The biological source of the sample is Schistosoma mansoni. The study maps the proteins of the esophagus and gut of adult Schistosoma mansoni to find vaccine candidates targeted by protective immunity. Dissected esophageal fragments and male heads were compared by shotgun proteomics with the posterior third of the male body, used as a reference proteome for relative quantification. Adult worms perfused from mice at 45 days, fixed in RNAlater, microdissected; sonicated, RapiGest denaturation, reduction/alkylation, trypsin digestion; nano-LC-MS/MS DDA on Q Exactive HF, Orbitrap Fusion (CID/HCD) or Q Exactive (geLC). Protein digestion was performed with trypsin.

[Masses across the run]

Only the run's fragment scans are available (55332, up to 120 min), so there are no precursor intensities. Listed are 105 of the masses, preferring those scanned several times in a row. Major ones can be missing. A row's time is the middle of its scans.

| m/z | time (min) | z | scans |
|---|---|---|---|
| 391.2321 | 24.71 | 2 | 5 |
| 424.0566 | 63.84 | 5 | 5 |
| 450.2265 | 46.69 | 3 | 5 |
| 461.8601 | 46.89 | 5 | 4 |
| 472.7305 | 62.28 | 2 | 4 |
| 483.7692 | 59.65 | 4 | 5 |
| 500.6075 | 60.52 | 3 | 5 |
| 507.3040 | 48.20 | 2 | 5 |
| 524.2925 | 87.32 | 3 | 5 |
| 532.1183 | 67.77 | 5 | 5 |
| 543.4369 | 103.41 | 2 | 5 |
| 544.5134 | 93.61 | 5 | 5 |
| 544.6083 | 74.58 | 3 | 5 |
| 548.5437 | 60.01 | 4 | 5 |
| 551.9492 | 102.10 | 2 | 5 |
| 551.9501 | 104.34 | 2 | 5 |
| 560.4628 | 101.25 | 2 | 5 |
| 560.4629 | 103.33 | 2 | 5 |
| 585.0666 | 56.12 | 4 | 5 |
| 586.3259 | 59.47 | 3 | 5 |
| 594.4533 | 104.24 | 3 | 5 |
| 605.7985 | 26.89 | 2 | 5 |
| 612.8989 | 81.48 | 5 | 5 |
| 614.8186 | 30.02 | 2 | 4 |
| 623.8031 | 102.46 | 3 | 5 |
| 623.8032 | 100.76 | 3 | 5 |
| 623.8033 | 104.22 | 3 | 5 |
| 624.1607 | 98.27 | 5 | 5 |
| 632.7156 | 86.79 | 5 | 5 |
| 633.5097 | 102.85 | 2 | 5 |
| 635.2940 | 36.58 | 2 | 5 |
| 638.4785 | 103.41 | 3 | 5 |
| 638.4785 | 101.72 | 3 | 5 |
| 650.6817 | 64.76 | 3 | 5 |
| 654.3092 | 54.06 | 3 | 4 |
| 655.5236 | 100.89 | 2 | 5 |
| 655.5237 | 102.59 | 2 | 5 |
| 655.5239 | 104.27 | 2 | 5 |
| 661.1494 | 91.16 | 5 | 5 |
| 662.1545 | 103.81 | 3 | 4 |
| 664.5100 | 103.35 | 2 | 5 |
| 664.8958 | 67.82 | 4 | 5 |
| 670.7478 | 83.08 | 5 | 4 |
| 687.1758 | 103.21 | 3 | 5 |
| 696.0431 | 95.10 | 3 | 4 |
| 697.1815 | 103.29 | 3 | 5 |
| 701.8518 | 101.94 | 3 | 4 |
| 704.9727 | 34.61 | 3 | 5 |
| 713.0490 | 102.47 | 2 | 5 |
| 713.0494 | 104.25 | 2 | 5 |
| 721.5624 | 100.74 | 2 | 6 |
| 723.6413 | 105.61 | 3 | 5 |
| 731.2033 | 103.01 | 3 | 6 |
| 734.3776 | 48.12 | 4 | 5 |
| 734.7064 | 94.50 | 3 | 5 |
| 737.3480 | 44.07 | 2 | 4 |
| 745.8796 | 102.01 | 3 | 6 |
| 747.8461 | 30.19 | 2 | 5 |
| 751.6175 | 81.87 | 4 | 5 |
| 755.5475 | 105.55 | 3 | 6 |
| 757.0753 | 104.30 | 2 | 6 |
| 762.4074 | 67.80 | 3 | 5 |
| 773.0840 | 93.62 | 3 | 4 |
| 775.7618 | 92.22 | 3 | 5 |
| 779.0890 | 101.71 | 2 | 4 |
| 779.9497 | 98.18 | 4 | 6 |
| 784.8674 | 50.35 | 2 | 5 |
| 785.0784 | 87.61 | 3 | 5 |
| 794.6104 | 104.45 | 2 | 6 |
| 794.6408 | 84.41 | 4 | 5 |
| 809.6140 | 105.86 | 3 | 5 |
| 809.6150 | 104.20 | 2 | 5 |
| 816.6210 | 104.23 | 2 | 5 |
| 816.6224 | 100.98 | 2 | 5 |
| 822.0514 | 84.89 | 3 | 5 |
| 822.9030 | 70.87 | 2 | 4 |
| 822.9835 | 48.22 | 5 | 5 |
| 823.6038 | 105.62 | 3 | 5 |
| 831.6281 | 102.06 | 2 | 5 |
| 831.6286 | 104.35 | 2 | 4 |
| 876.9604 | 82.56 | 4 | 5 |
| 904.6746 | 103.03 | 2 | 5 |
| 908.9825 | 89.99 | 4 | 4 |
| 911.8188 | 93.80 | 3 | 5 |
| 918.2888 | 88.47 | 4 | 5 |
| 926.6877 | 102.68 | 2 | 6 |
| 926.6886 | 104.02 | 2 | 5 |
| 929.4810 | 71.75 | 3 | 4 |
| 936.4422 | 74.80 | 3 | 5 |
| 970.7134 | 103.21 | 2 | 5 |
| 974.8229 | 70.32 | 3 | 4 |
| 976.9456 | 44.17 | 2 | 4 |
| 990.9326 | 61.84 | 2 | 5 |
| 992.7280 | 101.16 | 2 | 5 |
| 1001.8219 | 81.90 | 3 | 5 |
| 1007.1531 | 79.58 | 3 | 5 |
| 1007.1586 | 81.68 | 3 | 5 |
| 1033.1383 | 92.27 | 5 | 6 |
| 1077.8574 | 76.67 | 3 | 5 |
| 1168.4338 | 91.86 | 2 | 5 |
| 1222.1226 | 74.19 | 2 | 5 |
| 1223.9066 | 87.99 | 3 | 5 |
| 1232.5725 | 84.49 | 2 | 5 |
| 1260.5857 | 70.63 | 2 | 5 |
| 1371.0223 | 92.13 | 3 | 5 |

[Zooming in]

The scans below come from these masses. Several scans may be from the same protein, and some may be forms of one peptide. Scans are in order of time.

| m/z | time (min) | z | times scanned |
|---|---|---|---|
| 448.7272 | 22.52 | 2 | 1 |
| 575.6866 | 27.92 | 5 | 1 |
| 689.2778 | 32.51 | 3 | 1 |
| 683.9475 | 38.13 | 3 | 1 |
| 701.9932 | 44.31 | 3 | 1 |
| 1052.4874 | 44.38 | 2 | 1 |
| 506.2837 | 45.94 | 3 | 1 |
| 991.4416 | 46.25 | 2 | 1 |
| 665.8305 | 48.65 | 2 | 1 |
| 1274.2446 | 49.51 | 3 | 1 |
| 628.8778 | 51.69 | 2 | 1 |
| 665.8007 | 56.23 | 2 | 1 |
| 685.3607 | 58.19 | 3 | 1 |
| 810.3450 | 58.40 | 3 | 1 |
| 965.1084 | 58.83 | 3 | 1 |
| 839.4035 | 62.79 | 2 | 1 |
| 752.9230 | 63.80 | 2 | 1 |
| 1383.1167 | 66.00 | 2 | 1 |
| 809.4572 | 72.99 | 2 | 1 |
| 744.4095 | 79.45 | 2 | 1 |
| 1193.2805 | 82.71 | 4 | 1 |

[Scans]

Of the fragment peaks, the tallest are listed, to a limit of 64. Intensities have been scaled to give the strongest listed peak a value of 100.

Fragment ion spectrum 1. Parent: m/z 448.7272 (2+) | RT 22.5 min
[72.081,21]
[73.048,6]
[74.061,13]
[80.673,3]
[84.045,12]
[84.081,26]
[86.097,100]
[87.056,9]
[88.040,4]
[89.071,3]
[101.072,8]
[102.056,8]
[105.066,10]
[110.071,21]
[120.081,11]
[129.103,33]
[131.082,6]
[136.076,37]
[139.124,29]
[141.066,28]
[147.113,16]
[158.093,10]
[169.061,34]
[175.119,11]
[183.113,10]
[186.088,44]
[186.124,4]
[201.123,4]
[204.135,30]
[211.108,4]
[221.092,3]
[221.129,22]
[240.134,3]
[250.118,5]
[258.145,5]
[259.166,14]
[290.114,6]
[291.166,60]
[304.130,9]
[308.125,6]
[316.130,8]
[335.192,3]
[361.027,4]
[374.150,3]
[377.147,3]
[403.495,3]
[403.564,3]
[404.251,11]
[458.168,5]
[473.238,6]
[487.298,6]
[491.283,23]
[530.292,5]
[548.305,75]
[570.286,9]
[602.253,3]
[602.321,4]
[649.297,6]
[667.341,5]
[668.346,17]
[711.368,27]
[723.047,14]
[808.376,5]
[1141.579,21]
Call: ANYGSISGK
P(correct): 99%
Close rivals: n/a
Assignments: 84.081: immonium K-NH3 | 86.097: immonium L/I | 87.056: immonium N | 129.103: y(1)-H2O+ | 136.076: immonium Y | 147.113: y(1)+ | 158.093: a(2)+ | 169.061: b(2)-NH3+ | 183.113: internal-SI-H2O | 186.088: b(2)+ | 186.124: y(2)-H2O+ | 201.123: internal-SI | 204.135: y(2)+ | 221.092: internal-YG | 240.134: internal-GSI-H2O | 258.145: internal-GSI | 290.114: internal-YGS-H2O | 291.166: y(3)+ | 308.125: internal-YGS | 404.251: y(4)+ | 491.283: y(5)+ | 530.292: y(6)-H2O+ | 548.305: y(6)+ | 711.368: y(7)+

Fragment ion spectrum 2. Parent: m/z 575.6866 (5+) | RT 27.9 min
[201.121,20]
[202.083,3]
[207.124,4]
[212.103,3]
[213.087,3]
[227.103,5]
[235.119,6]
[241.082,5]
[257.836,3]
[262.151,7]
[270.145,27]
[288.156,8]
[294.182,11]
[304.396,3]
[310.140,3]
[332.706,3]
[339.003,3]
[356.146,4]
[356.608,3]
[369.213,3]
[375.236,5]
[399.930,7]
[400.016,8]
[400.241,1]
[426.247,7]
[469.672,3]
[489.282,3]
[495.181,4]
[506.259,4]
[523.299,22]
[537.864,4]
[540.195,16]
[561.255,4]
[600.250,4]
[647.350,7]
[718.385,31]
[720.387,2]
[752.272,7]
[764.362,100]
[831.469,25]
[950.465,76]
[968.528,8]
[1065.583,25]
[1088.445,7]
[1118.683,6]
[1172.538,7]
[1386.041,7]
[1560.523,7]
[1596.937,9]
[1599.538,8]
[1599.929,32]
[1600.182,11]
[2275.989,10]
Call: SASPNSDKKQPADPEEQPHLASANLSR
P(correct): 90%
Close rivals: n/a
Assignments: 262.151: y(2)+ | 375.236: y(3)+ | 489.282: y(4)+ | 647.350: y(6)+ | 718.385: y(7)+ | 831.469: y(8)+ | 968.528: y(9)+ | 1065.583: y(10)+

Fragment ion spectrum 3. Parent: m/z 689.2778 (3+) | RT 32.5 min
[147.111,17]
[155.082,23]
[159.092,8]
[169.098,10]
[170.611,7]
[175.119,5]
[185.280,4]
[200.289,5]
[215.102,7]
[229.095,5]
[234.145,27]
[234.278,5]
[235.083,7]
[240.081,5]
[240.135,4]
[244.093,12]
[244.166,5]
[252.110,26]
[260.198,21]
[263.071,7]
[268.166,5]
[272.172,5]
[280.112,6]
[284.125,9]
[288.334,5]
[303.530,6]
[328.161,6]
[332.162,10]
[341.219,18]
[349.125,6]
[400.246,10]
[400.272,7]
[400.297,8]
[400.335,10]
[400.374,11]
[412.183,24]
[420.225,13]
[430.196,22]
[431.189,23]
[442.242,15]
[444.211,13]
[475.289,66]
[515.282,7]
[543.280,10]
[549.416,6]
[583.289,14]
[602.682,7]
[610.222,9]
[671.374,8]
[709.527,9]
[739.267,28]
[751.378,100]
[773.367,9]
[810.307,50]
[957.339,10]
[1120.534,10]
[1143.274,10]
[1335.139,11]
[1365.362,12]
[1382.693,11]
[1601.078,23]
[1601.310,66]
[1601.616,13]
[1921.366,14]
Call: NHNEDEAM[Oxidation]DQDPAYWSK
P(correct): 99%
Close rivals: n/a
Assignments: 147.111: y(1)+ | 159.092: immonium W | 234.145: y(2)+ | 235.083: b(2)-NH3+ | 252.110: b(2)+ | 284.125: internal-DPA | 332.162: internal-PAY | 349.125: b(3)-NH3+ | 412.183: internal-QDPA | 420.225: y(3)+ | 583.289: y(4)+ | 610.222: b(5)+ | 739.267: b(6)+ | 751.378: y(6)+ | 810.307: b(7)+ | 957.339: b(8)+

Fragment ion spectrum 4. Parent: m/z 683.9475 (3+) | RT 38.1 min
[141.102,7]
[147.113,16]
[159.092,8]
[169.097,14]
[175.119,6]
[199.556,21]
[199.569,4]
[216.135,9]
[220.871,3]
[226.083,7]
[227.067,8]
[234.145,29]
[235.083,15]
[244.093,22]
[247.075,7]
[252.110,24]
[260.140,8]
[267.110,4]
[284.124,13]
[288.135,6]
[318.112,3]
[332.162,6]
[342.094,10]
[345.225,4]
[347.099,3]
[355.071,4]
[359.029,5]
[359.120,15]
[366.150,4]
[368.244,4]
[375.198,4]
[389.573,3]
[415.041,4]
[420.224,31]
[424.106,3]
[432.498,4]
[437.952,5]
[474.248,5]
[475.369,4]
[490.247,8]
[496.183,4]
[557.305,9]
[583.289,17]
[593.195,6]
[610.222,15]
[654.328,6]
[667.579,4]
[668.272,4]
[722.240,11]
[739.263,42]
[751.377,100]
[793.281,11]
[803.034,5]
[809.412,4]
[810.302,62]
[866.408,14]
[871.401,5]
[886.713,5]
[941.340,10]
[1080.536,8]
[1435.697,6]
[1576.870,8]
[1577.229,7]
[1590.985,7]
Against scan 3, this peptide measures about 15.99 Da lighter. The peaks in common include scan 3's b(5)+, b(6)+, b(7)+, y(1)+, y(2)+, y(3)+, y(4)+ and y(6)+. Shifted by that mass: that scan's b(8)+ to 941.340.
Call: NHNEDEAMDQDPAYWSK
P(correct): 99%
Close rivals: n/a
Assignments: 141.102: internal-PA-CO | 147.113: y(1)+ | 159.092: immonium W | 169.097: internal-PA | 216.135: y(2)-H2O+ | 226.083: internal-NE-H2O | 234.145: y(2)+ | 235.083: b(2)-NH3+ | 244.093: internal-NE | 247.075: internal-MD | 252.110: b(2)+ | 284.124: internal-DPA | 318.112: internal-AMD | 332.162: internal-PAY | 359.120: internal-NED | 366.150: b(3)+ | 420.224: y(3)+ | 583.289: y(4)+ | 593.195: b(5)-NH3+ | 610.222: b(5)+ | 654.328: y(5)+ | 722.240: b(6)-NH3+ | 739.263: b(6)+ | 751.377: y(6)+ | 793.281: b(7)-NH3+ | 810.302: b(7)+ | 866.408: y(7)+ | 941.340: b(8)+

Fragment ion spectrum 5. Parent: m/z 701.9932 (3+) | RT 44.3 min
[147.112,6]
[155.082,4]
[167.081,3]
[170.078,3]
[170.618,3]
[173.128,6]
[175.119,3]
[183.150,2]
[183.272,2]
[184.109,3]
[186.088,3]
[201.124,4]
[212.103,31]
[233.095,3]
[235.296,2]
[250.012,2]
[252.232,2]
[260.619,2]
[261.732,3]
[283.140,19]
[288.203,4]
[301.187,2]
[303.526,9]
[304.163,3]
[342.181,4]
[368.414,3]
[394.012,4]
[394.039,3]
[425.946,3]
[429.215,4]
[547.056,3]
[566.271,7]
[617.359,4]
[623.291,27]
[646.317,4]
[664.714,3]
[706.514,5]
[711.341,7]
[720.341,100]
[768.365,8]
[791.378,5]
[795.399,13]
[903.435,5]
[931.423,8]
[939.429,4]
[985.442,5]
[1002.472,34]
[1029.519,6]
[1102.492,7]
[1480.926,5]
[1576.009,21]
Call: GNPPFSGGPAGYPNAPGGGYNR
P(correct): 90%
Close rivals: n/a
Assignments: 155.082: internal-GP | 175.119: y(1)+ | 184.109: internal-NP-CO | 186.088: internal-NA | 212.103: internal-NP | 283.140: internal-PNA | 342.181: internal-PPF | 429.215: internal-PPFS | 566.271: y(5)+ | 623.291: y(6)+ | 720.341: y(7)+ | 791.378: y(8)+ | 939.429: b(11)+ | 985.442: y(10)-NH3+ | 1002.472: y(10)+ | 1102.492: b(12)+

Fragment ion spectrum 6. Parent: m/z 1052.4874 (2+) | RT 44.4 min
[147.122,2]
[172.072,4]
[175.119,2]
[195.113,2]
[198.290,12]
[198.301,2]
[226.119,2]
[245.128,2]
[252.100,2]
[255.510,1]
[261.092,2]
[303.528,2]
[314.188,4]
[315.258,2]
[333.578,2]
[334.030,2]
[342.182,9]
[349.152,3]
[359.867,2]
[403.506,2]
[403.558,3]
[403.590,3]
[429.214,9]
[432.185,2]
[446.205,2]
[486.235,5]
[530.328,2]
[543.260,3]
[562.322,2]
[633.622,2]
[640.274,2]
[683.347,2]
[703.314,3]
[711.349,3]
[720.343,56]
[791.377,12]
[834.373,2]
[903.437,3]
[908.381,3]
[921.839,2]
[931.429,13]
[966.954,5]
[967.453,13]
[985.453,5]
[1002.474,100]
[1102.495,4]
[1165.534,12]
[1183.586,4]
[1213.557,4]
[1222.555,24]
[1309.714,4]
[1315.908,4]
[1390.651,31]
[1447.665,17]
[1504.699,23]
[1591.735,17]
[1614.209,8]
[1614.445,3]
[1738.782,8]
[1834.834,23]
The same neutral mass as scan 5, at another charge and at about the same time. Recurring here: that scan's b(12)+, y(1)+, y(7)+, y(8)+ and y(10)+.
Call: GNPPFSGGPAGYPNAPGGGYNR
P(correct): 99%
Close rivals: n/a
Assignments: 172.072: b(2)+ | 175.119: y(1)+ | 195.113: internal-PP | 226.119: internal-GPA | 245.128: internal-PF | 252.100: b(3)-NH3+ | 342.182: internal-PPF | 349.152: b(4)-NH3+ | 429.214: internal-PPFS | 432.185: internal-GYPN | 446.205: internal-YPNA | 486.235: internal-PPFSG | 640.274: b(7)-NH3+ | 703.314: y(7)-NH3+ | 720.343: y(7)+ | 791.377: y(8)+ | 966.954: y(20)++ | 985.453: y(10)-NH3+ | 1002.474: y(10)+ | 1102.495: b(12)+ | 1165.534: y(11)+ | 1222.555: y(12)+ | 1390.651: y(14)+ | 1447.665: y(15)+ | 1504.699: y(16)+ | 1591.735: y(17)+ | 1738.782: y(18)+

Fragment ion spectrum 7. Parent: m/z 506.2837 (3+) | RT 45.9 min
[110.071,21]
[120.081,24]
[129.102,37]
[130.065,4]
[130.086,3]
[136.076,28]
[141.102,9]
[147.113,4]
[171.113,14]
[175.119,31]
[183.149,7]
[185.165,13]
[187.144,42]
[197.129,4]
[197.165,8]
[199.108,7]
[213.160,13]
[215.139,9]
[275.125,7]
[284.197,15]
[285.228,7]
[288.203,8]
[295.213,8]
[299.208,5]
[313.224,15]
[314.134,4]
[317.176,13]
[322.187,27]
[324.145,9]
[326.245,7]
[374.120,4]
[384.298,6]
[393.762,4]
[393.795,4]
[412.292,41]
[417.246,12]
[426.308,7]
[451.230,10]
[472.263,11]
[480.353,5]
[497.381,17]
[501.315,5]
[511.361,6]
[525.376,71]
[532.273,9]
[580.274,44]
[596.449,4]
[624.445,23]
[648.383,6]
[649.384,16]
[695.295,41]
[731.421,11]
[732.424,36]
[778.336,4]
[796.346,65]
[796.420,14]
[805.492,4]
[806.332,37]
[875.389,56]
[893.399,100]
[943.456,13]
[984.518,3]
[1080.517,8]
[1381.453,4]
Call: KAIVIVPTDEEFR
P(correct): 99%
Close rivals: n/a
Assignments: 120.081: immonium F | 171.113: internal-PT-CO | 175.119: y(1)+ | 185.165: internal-IV-CO | 197.129: internal-VP | 199.108: internal-PT | 213.160: internal-IV | 284.197: internal-AIV | 285.228: a(3)+ | 295.213: b(3)-H2O+ | 313.224: b(3)+ | 314.134: internal-PTD | 322.187: y(2)+ | 326.245: internal-IVI | 374.120: internal-DEE | 384.298: a(4)+ | 412.292: b(4)+ | 451.230: y(3)+ | 497.381: a(5)+ | 525.376: b(5)+ | 580.274: y(4)+ | 596.449: a(6)+ | 624.445: b(6)+ | 695.295: y(5)+ | 778.336: y(6)-H2O+ | 796.346: y(6)+ | 875.389: y(7)-H2O+ | 893.399: y(7)+

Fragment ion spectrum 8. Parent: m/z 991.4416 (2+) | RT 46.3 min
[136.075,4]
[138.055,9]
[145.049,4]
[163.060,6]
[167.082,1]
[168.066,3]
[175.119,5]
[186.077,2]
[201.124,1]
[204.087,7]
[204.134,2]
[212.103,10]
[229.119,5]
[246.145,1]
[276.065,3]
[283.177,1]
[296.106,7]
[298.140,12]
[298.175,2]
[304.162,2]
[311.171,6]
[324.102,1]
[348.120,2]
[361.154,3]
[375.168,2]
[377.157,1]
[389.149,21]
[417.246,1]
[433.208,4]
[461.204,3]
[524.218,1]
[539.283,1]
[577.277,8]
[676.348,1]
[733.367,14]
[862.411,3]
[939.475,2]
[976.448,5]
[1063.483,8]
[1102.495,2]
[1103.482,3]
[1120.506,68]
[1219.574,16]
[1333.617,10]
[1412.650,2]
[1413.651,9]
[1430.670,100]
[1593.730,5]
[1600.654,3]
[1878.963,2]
Call: LDC[Carbamidomethyl]YPNVGSNEGVC[Carbamidomethyl]IER
P(correct): 99%
Close rivals: n/a
Assignments: 136.075: immonium Y | 175.119: y(1)+ | 201.124: a(2)+ | 212.103: internal-PN | 229.119: b(2)+ | 276.065: internal-DC[Carbamidomethyl] | 296.106: internal-C[Carbamidomethyl]Y-CO | 304.162: y(2)+ | 311.171: internal-PNV | 324.102: internal-C[Carbamidomethyl]Y | 361.154: a(3)+ | 375.168: internal-YPN | 389.149: b(3)+ | 417.246: y(3)+ | 577.277: y(4)+ | 676.348: y(5)+ | 733.367: y(6)+ | 862.411: y(7)+ | 976.448: y(8)+ | 1063.483: y(9)+ | 1102.495: y(10)-H2O+ | 1103.482: y(10)-NH3+ | 1120.506: y(10)+ | 1219.574: y(11)+ | 1333.617: y(12)+ | 1412.650: y(13)-H2O+ | 1413.651: y(13)-NH3+ | 1430.670: y(13)+ | 1593.730: y(14)+

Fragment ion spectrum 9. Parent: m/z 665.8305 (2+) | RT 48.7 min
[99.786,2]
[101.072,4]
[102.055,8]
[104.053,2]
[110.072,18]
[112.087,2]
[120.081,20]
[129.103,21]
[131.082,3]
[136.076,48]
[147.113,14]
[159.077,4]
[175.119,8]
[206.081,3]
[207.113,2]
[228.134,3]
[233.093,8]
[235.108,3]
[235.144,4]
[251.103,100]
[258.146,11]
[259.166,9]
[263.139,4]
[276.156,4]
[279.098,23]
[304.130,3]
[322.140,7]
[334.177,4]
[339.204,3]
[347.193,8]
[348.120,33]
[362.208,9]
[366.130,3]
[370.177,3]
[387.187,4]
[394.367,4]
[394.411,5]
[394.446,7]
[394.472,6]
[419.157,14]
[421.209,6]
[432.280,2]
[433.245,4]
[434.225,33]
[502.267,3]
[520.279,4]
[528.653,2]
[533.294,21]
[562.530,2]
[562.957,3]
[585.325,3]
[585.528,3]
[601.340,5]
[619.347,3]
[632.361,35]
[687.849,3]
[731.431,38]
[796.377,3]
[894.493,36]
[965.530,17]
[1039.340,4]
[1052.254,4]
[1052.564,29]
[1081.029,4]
Call: DYSAYVVVSAEK
P(correct): 99%
Close rivals: n/a
Assignments: 102.055: immonium E | 129.103: y(1)-H2O+ | 131.082: internal-SA-CO | 136.076: immonium Y | 147.113: y(1)+ | 159.077: internal-SA | 207.113: internal-AY-CO | 235.108: internal-AY | 235.144: internal-YV-CO | 251.103: a(2)+ | 258.146: y(2)-H2O+ | 263.139: internal-YV | 276.156: y(2)+ | 279.098: b(2)+ | 304.130: internal-YSA-H2O | 322.140: internal-YSA | 334.177: internal-AYV | 347.193: y(3)+ | 348.120: b(3)-H2O+ | 362.208: internal-YVV | 366.130: b(3)+ | 387.187: internal-VSAE | 419.157: b(4)-H2O+ | 421.209: internal-SAYV | 433.245: internal-AYVV | 434.225: y(4)+ | 533.294: y(5)+ | 632.361: y(6)+ | 731.431: y(7)+ | 894.493: y(8)+ | 965.530: y(9)+ | 1052.564: y(10)+

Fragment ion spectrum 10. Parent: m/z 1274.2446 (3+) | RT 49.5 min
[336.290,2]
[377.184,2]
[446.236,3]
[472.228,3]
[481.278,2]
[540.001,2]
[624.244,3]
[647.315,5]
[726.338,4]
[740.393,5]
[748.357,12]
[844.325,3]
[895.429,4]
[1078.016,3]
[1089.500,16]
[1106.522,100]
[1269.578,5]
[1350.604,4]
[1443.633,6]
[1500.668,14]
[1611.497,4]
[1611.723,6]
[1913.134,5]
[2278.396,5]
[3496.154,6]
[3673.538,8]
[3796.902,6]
Call: FDTKPETNTTSQTSAYNSYALGSSYPGGFTSNGNQK
P(correct): 90%
Close rivals: n/a
Assignments: 446.236: y(4)+ | 647.315: y(6)+ | 726.338: b(13)++ | 748.357: y(7)+ | 895.429: y(8)+ | 1089.500: y(11)-NH3+ | 1106.522: y(11)+ | 1269.578: y(12)+ | 1350.604: b(12)+ | 1443.633: y(14)+ | 1500.668: y(15)+

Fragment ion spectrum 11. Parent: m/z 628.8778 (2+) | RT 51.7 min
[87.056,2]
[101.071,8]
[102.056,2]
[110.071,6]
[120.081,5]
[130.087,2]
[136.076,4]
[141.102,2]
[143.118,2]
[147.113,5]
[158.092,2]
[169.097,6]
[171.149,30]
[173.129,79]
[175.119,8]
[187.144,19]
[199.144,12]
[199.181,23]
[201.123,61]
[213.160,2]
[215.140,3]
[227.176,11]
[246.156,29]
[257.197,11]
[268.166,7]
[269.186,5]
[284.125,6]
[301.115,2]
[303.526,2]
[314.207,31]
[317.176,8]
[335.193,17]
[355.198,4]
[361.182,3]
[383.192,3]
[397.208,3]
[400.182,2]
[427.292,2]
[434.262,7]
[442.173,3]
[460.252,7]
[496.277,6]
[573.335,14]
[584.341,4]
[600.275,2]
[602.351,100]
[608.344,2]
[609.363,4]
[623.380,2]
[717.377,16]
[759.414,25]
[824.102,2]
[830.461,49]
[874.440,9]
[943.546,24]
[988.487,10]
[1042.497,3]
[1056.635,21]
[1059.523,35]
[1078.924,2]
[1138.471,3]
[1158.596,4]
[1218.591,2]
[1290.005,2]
Call: TVLIIDPAVSTK
P(correct): 99%
Close rivals: n/a
Assignments: 130.087: y(1)-NH3+ | 141.102: internal-PA-CO | 147.113: y(1)+ | 169.097: internal-PA | 173.129: a(2)+ | 199.181: internal-LI-CO | 201.123: b(2)+ | 213.160: internal-VL | 227.176: internal-LI | 268.166: internal-PAV | 284.125: internal-DPA | 314.207: b(3)+ | 335.193: y(3)+ | 355.198: internal-PAVS | 383.192: internal-DPAV | 397.208: internal-IDPA | 427.292: b(4)+ | 434.262: y(4)+ | 584.341: y(6)-H2O+ | 602.351: y(6)+ | 717.377: y(7)+ | 830.461: y(8)+ | 943.546: y(9)+ | 1056.635: y(10)+
Apparently also in the isolation window: VVANDWLVDAR/2 at m/z 629.33, with 175.119: y(1)+ | 199.144: b(2)+ | 246.156: y(2)+ | 361.182: y(3)+ | 460.252: y(4)+ | 573.335: y(5)+ | 759.414: y(6)+ | 874.440: y(7)+ | 988.487: y(8)+ | 1059.523: y(9)+ | 1158.596: y(10)+

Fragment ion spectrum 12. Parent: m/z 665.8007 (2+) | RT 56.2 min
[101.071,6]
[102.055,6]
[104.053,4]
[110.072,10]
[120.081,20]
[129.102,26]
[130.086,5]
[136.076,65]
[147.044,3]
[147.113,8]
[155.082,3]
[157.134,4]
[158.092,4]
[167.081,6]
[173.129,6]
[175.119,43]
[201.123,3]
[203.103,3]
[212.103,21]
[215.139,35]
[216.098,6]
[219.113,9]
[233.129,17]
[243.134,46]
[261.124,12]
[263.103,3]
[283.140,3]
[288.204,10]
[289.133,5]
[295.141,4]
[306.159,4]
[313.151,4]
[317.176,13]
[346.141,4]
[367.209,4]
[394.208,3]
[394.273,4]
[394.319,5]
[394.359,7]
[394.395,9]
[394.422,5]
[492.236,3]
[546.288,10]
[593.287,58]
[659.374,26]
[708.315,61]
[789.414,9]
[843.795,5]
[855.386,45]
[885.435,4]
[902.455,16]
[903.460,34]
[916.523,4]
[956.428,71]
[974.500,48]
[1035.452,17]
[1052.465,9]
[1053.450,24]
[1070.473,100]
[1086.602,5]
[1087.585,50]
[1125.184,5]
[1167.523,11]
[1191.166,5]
Call: YPNTFDTWMR
P(correct): 99%
Close rivals: n/a
Assignments: 104.053: immonium M | 120.081: immonium F | 136.076: immonium Y | 158.092: y(1)-NH3+ | 175.119: y(1)+ | 212.103: internal-PN | 216.098: internal-NT | 233.129: a(2)+ | 261.124: b(2)+ | 263.103: internal-FD | 289.133: y(2)-NH3+ | 295.141: internal-PNT-H2O | 306.159: y(2)+ | 313.151: internal-PNT | 492.236: y(3)+ | 593.287: y(4)+ | 708.315: y(5)+ | 855.386: y(6)+ | 956.428: y(7)+ | 1052.465: y(8)-H2O+ | 1053.450: y(8)-NH3+ | 1070.473: y(8)+ | 1167.523: y(9)+

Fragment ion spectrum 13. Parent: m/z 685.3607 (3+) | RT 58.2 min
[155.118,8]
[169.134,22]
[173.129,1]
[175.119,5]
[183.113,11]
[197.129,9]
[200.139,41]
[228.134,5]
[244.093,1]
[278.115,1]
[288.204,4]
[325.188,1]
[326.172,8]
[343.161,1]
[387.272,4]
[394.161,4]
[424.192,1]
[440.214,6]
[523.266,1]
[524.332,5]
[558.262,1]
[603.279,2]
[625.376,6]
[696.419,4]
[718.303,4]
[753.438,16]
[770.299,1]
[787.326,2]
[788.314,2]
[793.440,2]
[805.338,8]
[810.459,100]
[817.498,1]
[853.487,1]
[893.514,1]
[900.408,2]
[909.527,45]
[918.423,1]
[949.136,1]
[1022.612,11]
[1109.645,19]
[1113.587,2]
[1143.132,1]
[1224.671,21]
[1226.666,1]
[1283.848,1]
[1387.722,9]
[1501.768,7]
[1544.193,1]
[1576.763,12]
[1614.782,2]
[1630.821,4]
Call: NLPVENYDSLVGGATHVLR
P(correct): 99%
Close rivals: n/a
Assignments: 169.134: internal-PV-CO | 175.119: y(1)+ | 197.129: internal-PV | 200.139: a(2)+ | 228.134: b(2)+ | 244.093: internal-EN | 278.115: internal-NY | 288.204: y(2)+ | 325.188: b(3)+ | 326.172: internal-PVE | 343.161: internal-VEN | 387.272: y(3)+ | 440.214: internal-PVEN | 524.332: y(4)+ | 603.279: internal-PVENY | 625.376: y(5)+ | 696.419: y(6)+ | 718.303: internal-PVENYD | 753.438: y(7)+ | 793.440: y(8)-NH3+ | 810.459: y(8)+ | 909.527: y(9)+ | 1022.612: y(10)+ | 1109.645: y(11)+ | 1224.671: y(12)+ | 1387.722: y(13)+ | 1501.768: y(14)+ | 1630.821: y(15)+

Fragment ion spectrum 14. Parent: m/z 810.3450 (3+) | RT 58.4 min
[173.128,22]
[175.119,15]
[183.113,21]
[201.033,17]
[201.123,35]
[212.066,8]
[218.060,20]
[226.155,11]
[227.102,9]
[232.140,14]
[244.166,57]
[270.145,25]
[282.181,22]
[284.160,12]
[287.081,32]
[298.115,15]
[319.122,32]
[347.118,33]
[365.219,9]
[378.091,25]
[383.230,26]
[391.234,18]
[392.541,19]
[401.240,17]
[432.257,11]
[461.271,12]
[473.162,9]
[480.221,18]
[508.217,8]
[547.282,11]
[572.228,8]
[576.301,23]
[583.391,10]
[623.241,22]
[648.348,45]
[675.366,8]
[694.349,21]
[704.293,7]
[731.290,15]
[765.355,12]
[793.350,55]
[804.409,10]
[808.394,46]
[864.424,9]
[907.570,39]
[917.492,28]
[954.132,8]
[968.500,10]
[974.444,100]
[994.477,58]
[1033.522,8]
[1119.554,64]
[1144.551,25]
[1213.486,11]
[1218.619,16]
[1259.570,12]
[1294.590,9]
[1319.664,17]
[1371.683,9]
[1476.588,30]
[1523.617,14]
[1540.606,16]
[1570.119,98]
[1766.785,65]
Call: GC[Carbamidomethyl]C[Carbamidomethyl]WVPESGHDGLPYC[Carbamidomethyl]YFPK
P(correct): 90%
Close rivals: n/a
Assignments: 218.060: b(2)+ | 226.155: y(2)-H2O+ | 244.166: y(2)+ | 378.091: b(3)+ | 391.234: y(3)+ | 508.217: internal-PESGH | 623.241: internal-PESGHD | 731.290: internal-PYC[Carbamidomethyl]YF | 974.444: y(7)+ | 1144.551: y(9)+ | 1259.570: y(10)+ | 1766.785: y(15)+
Apparently also in the isolation window: VTVTVSDLEVDINSK/2 at m/z 809.93, with 201.123: b(2)+ | 401.240: b(4)+ | 461.271: y(4)+ | 576.301: y(5)+ | 675.366: y(6)+ | 804.409: y(7)+ | 917.492: y(8)+ | 1119.554: y(10)+ | 1218.619: y(11)+ | 1319.664: y(12)+

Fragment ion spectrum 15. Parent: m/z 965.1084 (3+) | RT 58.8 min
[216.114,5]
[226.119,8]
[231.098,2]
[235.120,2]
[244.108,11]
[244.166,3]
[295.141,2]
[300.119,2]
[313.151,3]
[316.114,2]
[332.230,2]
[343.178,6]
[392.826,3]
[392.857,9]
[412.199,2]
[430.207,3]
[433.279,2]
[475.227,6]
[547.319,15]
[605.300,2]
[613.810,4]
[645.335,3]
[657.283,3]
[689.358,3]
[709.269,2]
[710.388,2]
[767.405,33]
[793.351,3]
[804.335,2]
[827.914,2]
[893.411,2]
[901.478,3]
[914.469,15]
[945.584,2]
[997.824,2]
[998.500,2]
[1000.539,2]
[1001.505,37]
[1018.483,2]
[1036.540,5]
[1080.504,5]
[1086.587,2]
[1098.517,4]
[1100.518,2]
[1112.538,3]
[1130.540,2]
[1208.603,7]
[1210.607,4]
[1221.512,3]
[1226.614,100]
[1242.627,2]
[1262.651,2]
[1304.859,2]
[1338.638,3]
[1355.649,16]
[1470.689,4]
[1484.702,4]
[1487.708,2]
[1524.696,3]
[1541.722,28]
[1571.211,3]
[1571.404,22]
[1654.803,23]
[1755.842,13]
Call: VGWSTEDTDFTLGEEPQSFGYGGTGKK
P(correct): 99%
Close rivals: n/a
Assignments: 216.114: internal-GW-CO | 226.119: internal-PQ | 231.098: internal-TE | 244.108: internal-GW | 295.141: internal-PQS-H2O | 313.151: internal-PQS | 316.114: internal-GEE | 332.230: y(3)+ | 343.178: b(3)+ | 412.199: b(4)-H2O+ | 430.207: b(4)+ | 433.279: y(4)+ | 547.319: y(6)+ | 605.300: y(12)-NH3++ | 613.810: y(12)++ | 710.388: y(7)+ | 767.405: y(8)+ | 827.914: y(16)++ | 914.469: y(9)+ | 1001.505: y(10)+ | 1112.538: y(11)-NH3+ | 1208.603: y(12)-H2O+ | 1221.512: b(11)-H2O+ | 1226.614: y(12)+ | 1338.638: y(13)-NH3+ | 1355.649: y(13)+ | 1484.702: y(14)+ | 1524.696: y(15)-NH3+ | 1541.722: y(15)+ | 1654.803: y(16)+ | 1755.842: y(17)+

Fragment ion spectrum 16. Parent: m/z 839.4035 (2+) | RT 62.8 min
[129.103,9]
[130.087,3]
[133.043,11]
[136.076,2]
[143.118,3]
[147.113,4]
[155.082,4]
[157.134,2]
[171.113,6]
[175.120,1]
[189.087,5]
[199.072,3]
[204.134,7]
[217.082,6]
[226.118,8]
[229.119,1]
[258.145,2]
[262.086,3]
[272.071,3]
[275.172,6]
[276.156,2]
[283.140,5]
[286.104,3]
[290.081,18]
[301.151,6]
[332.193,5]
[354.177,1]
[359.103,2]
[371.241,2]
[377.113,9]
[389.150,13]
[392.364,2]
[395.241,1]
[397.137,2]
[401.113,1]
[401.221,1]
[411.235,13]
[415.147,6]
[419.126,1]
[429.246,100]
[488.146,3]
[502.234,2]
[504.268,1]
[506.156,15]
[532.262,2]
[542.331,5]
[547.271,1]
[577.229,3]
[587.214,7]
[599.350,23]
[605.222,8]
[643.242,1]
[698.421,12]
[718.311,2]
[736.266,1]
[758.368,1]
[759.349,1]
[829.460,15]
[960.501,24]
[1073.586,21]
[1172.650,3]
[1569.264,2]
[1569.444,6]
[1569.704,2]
Call: SEC[Carbamidomethyl]EVIMMVGLPGAGK
P(correct): 99%
Close rivals: n/a
Assignments: 129.103: y(1)-H2O+ | 130.087: y(1)-NH3+ | 133.043: immonium C(cam) | 143.118: internal-GL-CO | 147.113: y(1)+ | 155.082: internal-PG | 171.113: internal-GL | 189.087: a(2)+ | 199.072: b(2)-H2O+ | 204.134: y(2)+ | 217.082: b(2)+ | 226.118: internal-PGA | 229.119: internal-EV | 258.145: y(3)-NH3+ | 262.086: internal-EC[Carbamidomethyl]-CO | 272.071: internal-EC[Carbamidomethyl]-H2O | 275.172: y(3)+ | 283.140: internal-PGAG | 290.081: internal-EC[Carbamidomethyl] | 332.193: y(4)+ | 359.103: b(3)-H2O+ | 377.113: b(3)+ | 389.150: internal-C[Carbamidomethyl]EV | 401.113: internal-EC[Carbamidomethyl]E-H2O | 401.221: internal-MVGL | 419.126: internal-EC[Carbamidomethyl]E | 429.246: y(5)+ | 488.146: b(4)-H2O+ | 502.234: internal-C[Carbamidomethyl]EVI | 506.156: b(4)+ | 542.331: y(6)+ | 577.229: a(5)+ | 587.214: b(5)-H2O+ | 599.350: y(7)+ | 605.222: b(5)+ | 698.421: y(8)+ | 718.311: b(6)+ | 829.460: y(9)+ | 960.501: y(10)+ | 1073.586: y(11)+ | 1172.650: y(12)+

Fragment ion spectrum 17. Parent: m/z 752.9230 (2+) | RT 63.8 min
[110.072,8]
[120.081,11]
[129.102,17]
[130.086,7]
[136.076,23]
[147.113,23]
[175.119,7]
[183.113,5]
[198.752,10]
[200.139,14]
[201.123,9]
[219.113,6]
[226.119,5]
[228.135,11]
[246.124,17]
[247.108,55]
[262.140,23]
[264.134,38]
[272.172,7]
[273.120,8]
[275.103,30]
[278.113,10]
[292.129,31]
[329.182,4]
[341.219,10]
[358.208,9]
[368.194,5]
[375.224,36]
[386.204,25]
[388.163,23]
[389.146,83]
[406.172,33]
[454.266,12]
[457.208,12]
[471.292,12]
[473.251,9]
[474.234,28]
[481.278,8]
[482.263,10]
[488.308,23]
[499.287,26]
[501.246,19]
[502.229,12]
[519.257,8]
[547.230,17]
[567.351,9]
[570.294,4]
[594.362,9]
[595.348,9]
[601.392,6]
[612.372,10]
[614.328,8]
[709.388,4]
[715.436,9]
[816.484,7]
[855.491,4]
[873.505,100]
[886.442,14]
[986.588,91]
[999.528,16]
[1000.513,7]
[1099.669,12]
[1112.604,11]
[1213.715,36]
Call: QYNILGTNLILDK
P(correct): 99%
Close rivals: n/a
Assignments: 129.102: y(1)-H2O+ | 130.086: y(1)-NH3+ | 136.076: immonium Y | 147.113: y(1)+ | 200.139: internal-NI-CO | 228.135: internal-NI | 262.140: y(2)+ | 264.134: a(2)+ | 273.120: internal-GTN | 275.103: b(2)-NH3+ | 278.113: internal-YN | 292.129: b(2)+ | 329.182: internal-TNL | 341.219: internal-NIL | 375.224: y(3)+ | 386.204: internal-LGTN | 388.163: b(3)-H2O+ | 389.146: b(3)-NH3+ | 406.172: b(3)+ | 488.308: y(4)+ | 501.246: b(4)-H2O+ | 502.229: b(4)-NH3+ | 519.257: b(4)+ | 601.392: y(5)+ | 614.328: b(5)-H2O+ | 715.436: y(6)+ | 816.484: y(7)+ | 855.491: y(8)-H2O+ | 873.505: y(8)+ | 886.442: b(8)-H2O+ | 986.588: y(9)+ | 999.528: b(9)-H2O+ | 1000.513: b(9)-NH3+ | 1099.669: y(10)+ | 1112.604: b(10)-H2O+ | 1213.715: y(11)+

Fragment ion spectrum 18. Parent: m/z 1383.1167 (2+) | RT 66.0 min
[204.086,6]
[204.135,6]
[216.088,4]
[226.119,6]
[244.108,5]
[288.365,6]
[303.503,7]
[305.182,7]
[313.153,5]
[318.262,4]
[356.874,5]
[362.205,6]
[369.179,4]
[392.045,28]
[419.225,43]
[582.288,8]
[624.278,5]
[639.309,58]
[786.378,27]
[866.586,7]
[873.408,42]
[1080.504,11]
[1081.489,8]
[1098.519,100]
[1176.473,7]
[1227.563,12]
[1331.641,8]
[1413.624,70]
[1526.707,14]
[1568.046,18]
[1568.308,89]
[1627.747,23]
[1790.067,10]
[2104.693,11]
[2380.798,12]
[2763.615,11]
Against scan 15, this peptide measures about 128.08 Da lighter. Moved by the same mass: scan 15's y(6)+ to 419.225 (y(5)+ here), y(8)+ to 639.309 (y(7)+ here), y(9)+ to 786.378 (y(8)+ here), y(10)+ to 873.408 (y(9)+ here), y(12)+ to 1098.519 (y(11)+ here).
Call: VGWSTEDTDFTLGEEPQSFGYGGTGK
P(correct): 99%
Close rivals: n/a
Assignments: 204.135: y(2)+ | 226.119: internal-PQ | 244.108: internal-GW | 305.182: y(3)+ | 313.153: internal-PQS | 362.205: y(4)+ | 419.225: y(5)+ | 582.288: y(6)+ | 639.309: y(7)+ | 786.378: y(8)+ | 873.408: y(9)+ | 1080.504: y(11)-H2O+ | 1081.489: y(11)-NH3+ | 1098.519: y(11)+ | 1227.563: y(12)+ | 1413.624: y(14)+ | 1526.707: y(15)+ | 1627.747: y(16)+

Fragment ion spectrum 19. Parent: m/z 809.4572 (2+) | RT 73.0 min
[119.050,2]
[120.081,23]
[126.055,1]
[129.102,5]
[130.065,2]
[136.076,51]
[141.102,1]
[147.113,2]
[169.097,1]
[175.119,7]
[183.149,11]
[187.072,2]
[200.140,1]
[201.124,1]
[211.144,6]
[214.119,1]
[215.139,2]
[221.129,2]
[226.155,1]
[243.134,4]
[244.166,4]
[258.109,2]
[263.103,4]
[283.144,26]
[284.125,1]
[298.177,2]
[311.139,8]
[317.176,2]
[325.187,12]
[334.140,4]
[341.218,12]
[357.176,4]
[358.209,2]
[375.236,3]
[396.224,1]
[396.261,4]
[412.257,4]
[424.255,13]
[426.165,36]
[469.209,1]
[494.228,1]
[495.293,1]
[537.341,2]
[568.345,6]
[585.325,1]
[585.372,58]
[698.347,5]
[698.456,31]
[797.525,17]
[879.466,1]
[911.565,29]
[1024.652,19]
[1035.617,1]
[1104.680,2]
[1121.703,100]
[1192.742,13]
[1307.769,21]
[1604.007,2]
Call: YFDAPLNVIPISIR
P(correct): 99%
Close rivals: n/a
Assignments: 120.081: immonium F | 136.076: immonium Y | 141.102: internal-AP-CO | 169.097: internal-AP | 175.119: y(1)+ | 183.149: internal-PL-CO | 187.072: internal-DA | 201.124: internal-IS | 211.144: internal-PL | 214.119: internal-NV | 263.103: internal-FD | 283.144: a(2)+ | 284.125: internal-DAP | 298.177: internal-PIS | 311.139: b(2)+ | 325.187: internal-PLN | 334.140: internal-FDA | 358.209: y(3)-NH3+ | 375.236: y(3)+ | 396.224: internal-APLN | 424.255: internal-PLNV | 426.165: b(3)+ | 537.341: internal-PLNVI | 568.345: y(5)-NH3+ | 585.372: y(5)+ | 698.456: y(6)+ | 797.525: y(7)+ | 911.565: y(8)+ | 1024.652: y(9)+ | 1104.680: y(10)-NH3+ | 1121.703: y(10)+ | 1192.742: y(11)+ | 1307.769: y(12)+

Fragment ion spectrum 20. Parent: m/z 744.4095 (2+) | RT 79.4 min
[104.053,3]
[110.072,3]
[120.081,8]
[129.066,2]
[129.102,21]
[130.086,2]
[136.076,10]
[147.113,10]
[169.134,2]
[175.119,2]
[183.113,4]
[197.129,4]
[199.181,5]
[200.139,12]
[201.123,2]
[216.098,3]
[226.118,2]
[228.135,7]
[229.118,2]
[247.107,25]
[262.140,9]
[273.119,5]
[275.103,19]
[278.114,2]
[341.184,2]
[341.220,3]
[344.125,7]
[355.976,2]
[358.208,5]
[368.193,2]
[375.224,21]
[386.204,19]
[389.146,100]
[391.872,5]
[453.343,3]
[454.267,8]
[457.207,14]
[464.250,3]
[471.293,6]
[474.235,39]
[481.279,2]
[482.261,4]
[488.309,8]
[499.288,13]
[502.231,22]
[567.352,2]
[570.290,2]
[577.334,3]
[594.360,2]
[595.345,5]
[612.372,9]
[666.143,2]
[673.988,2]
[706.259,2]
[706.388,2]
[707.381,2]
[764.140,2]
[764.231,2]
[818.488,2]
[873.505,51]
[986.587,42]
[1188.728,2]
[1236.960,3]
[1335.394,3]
Compared with scan 17, this peptide measures about 17.03 Da lighter. The peaks in common include that scan's y(1)+, y(2)+, y(3)+, y(4)+, y(8)+ and y(9)+. Moved by the same mass: that scan's b(2)+ to 275.103, b(3)+ to 389.146, b(4)+ to 502.231.
Call: [Gln->pyro-Glu]-QYNILGTNLILDK
P(correct): 99%
Close rivals: n/a
Assignments: 129.102: y(1)-H2O+ | 130.086: y(1)-NH3+ | 136.076: immonium Y | 147.113: y(1)+ | 200.139: internal-NI-CO | 201.123: internal-LD-CO | 216.098: internal-TN | 228.135: internal-NI | 229.118: internal-LD | 247.107: a(2)+ | 262.140: y(2)+ | 273.119: internal-GTN | 275.103: b(2)+ | 278.114: internal-YN | 341.220: internal-NIL | 375.224: y(3)+ | 386.204: internal-LGTN | 389.146: b(3)+ | 474.235: a(4)+ | 488.309: y(4)+ | 502.231: b(4)+ | 873.505: y(8)+ | 986.587: y(9)+

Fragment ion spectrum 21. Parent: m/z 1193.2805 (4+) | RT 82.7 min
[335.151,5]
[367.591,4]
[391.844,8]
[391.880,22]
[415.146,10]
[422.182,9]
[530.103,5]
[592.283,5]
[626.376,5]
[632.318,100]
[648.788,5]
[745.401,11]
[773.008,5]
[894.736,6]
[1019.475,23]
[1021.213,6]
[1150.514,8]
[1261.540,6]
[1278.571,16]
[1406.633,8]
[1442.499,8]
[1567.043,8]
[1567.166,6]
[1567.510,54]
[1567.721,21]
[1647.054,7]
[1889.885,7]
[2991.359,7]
Call: NVEFAC[Carbamidomethyl]NFGQENQSPWFSPNIPSDDPLSWQQMNC[Carbamidomethyl]LPLSC[Carbamidomethyl]R
P(correct): 60%
Close rivals: none of these 40%
Assignments: 335.151: y(2)+ | 415.146: internal-PSDD | 422.182: y(3)+ | 632.318: y(5)+ | 745.401: y(6)+ | 1019.475: y(8)+ | 1150.514: y(9)+ | 1261.540: y(10)-NH3+ | 1278.571: y(10)+ | 1406.633: y(11)+ | 1889.885: y(15)+

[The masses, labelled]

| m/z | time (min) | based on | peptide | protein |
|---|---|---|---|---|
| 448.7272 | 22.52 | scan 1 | ANYGSISGK | Uncharacterized protein (A0A5K4FCX7) |
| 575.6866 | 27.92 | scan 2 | SASPNSDKKQPADPEEQPHLASANLSR | Uncharacterized protein (A0A5K4FCX7) |
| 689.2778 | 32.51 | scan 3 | NHNEDEAM[Oxidation]DQDPAYWSK | Putative alpha-glucosidase (A0A3Q0KD49) |
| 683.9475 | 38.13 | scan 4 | NHNEDEAMDQDPAYWSK | Putative alpha-glucosidase (A0A3Q0KD49) |
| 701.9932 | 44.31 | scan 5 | GNPPFSGGPAGYPNAPGGGYNR | Uncharacterized protein (A0A5K4FCX7) |
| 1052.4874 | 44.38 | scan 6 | GNPPFSGGPAGYPNAPGGGYNR | Uncharacterized protein (A0A5K4FCX7) |
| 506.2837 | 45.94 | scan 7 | KAIVIVPTDEEFR | Uncharacterized protein (A0A5K4FCX7) |
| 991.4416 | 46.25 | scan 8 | LDC[Carbamidomethyl]YPNVGSNEGVC[Carbamidomethyl]IER | Putative alpha-glucosidase (A0A3Q0KD49) |
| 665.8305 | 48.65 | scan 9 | DYSAYVVVSAEK | Putative alpha-glucosidase (A0A3Q0KD49) |
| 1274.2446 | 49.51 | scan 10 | FDTKPETNTTSQTSAYNSYALGSSYPGGFTSNGNQK | Uncharacterized protein (A0A5K4FCX7) |
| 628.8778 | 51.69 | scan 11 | TVLIIDPAVSTK | Putative alpha-glucosidase (A0A3Q0KD49) |
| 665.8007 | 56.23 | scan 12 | YPNTFDTWMR | Putative alpha-glucosidase (A0A3Q0KD49) |
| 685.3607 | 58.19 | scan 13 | NLPVENYDSLVGGATHVLR | Uncharacterized protein (A0A5K4FCX7) |
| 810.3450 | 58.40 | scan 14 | GC[Carbamidomethyl]C[Carbamidomethyl]WVPESGHDGLPYC[Carbamidomethyl]YFPK | Putative alpha-glucosidase (A0A3Q0KD49) |
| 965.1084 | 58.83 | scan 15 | VGWSTEDTDFTLGEEPQSFGYGGTGKK | Uncharacterized protein (A0A5K4FCX7) |
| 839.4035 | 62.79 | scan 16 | SEC[Carbamidomethyl]EVIMMVGLPGAGK | Uncharacterized protein (A0A5K4FCX7) |
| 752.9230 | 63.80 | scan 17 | QYNILGTNLILDK | Uncharacterized protein (A0A5K4FCX7) |
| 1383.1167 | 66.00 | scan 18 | VGWSTEDTDFTLGEEPQSFGYGGTGK | Uncharacterized protein (A0A5K4FCX7) |
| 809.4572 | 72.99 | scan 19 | YFDAPLNVIPISIR | Putative alpha-glucosidase (A0A3Q0KD49) |
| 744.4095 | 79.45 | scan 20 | [Gln->pyro-Glu]-QYNILGTNLILDK | Uncharacterized protein (A0A5K4FCX7) |
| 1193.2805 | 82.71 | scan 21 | NVEFAC[Carbamidomethyl]NFGQENQSPWFSPNIPSDDPLSWQQMNC[Carbamidomethyl]LPLSC[Carbamidomethyl]R (uncertain) | Uncharacterized protein (A0A5K4FCX7), if the peptide is right |

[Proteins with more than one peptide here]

- Scans 1, 2, 5, 6, 7, 10, 13, 15, 16, 17, 18 and 20: 10 peptides of Uncharacterized protein (A0A5K4FCX7). These scans cover residues 43-69, 204-212, 222-267, 383-398, 413-425, 491-503, 916-937 and 1049-1084 of its 1369 residues. Scan 21 may belong here too.
- Scans 3, 4, 8, 9, 11, 12, 14 and 19: 7 peptides of Putative alpha-glucosidase (A0A3Q0KD49). These scans cover residues 34-82, 212-221, 386-397, 623-639 and 739-752 of its 899 residues.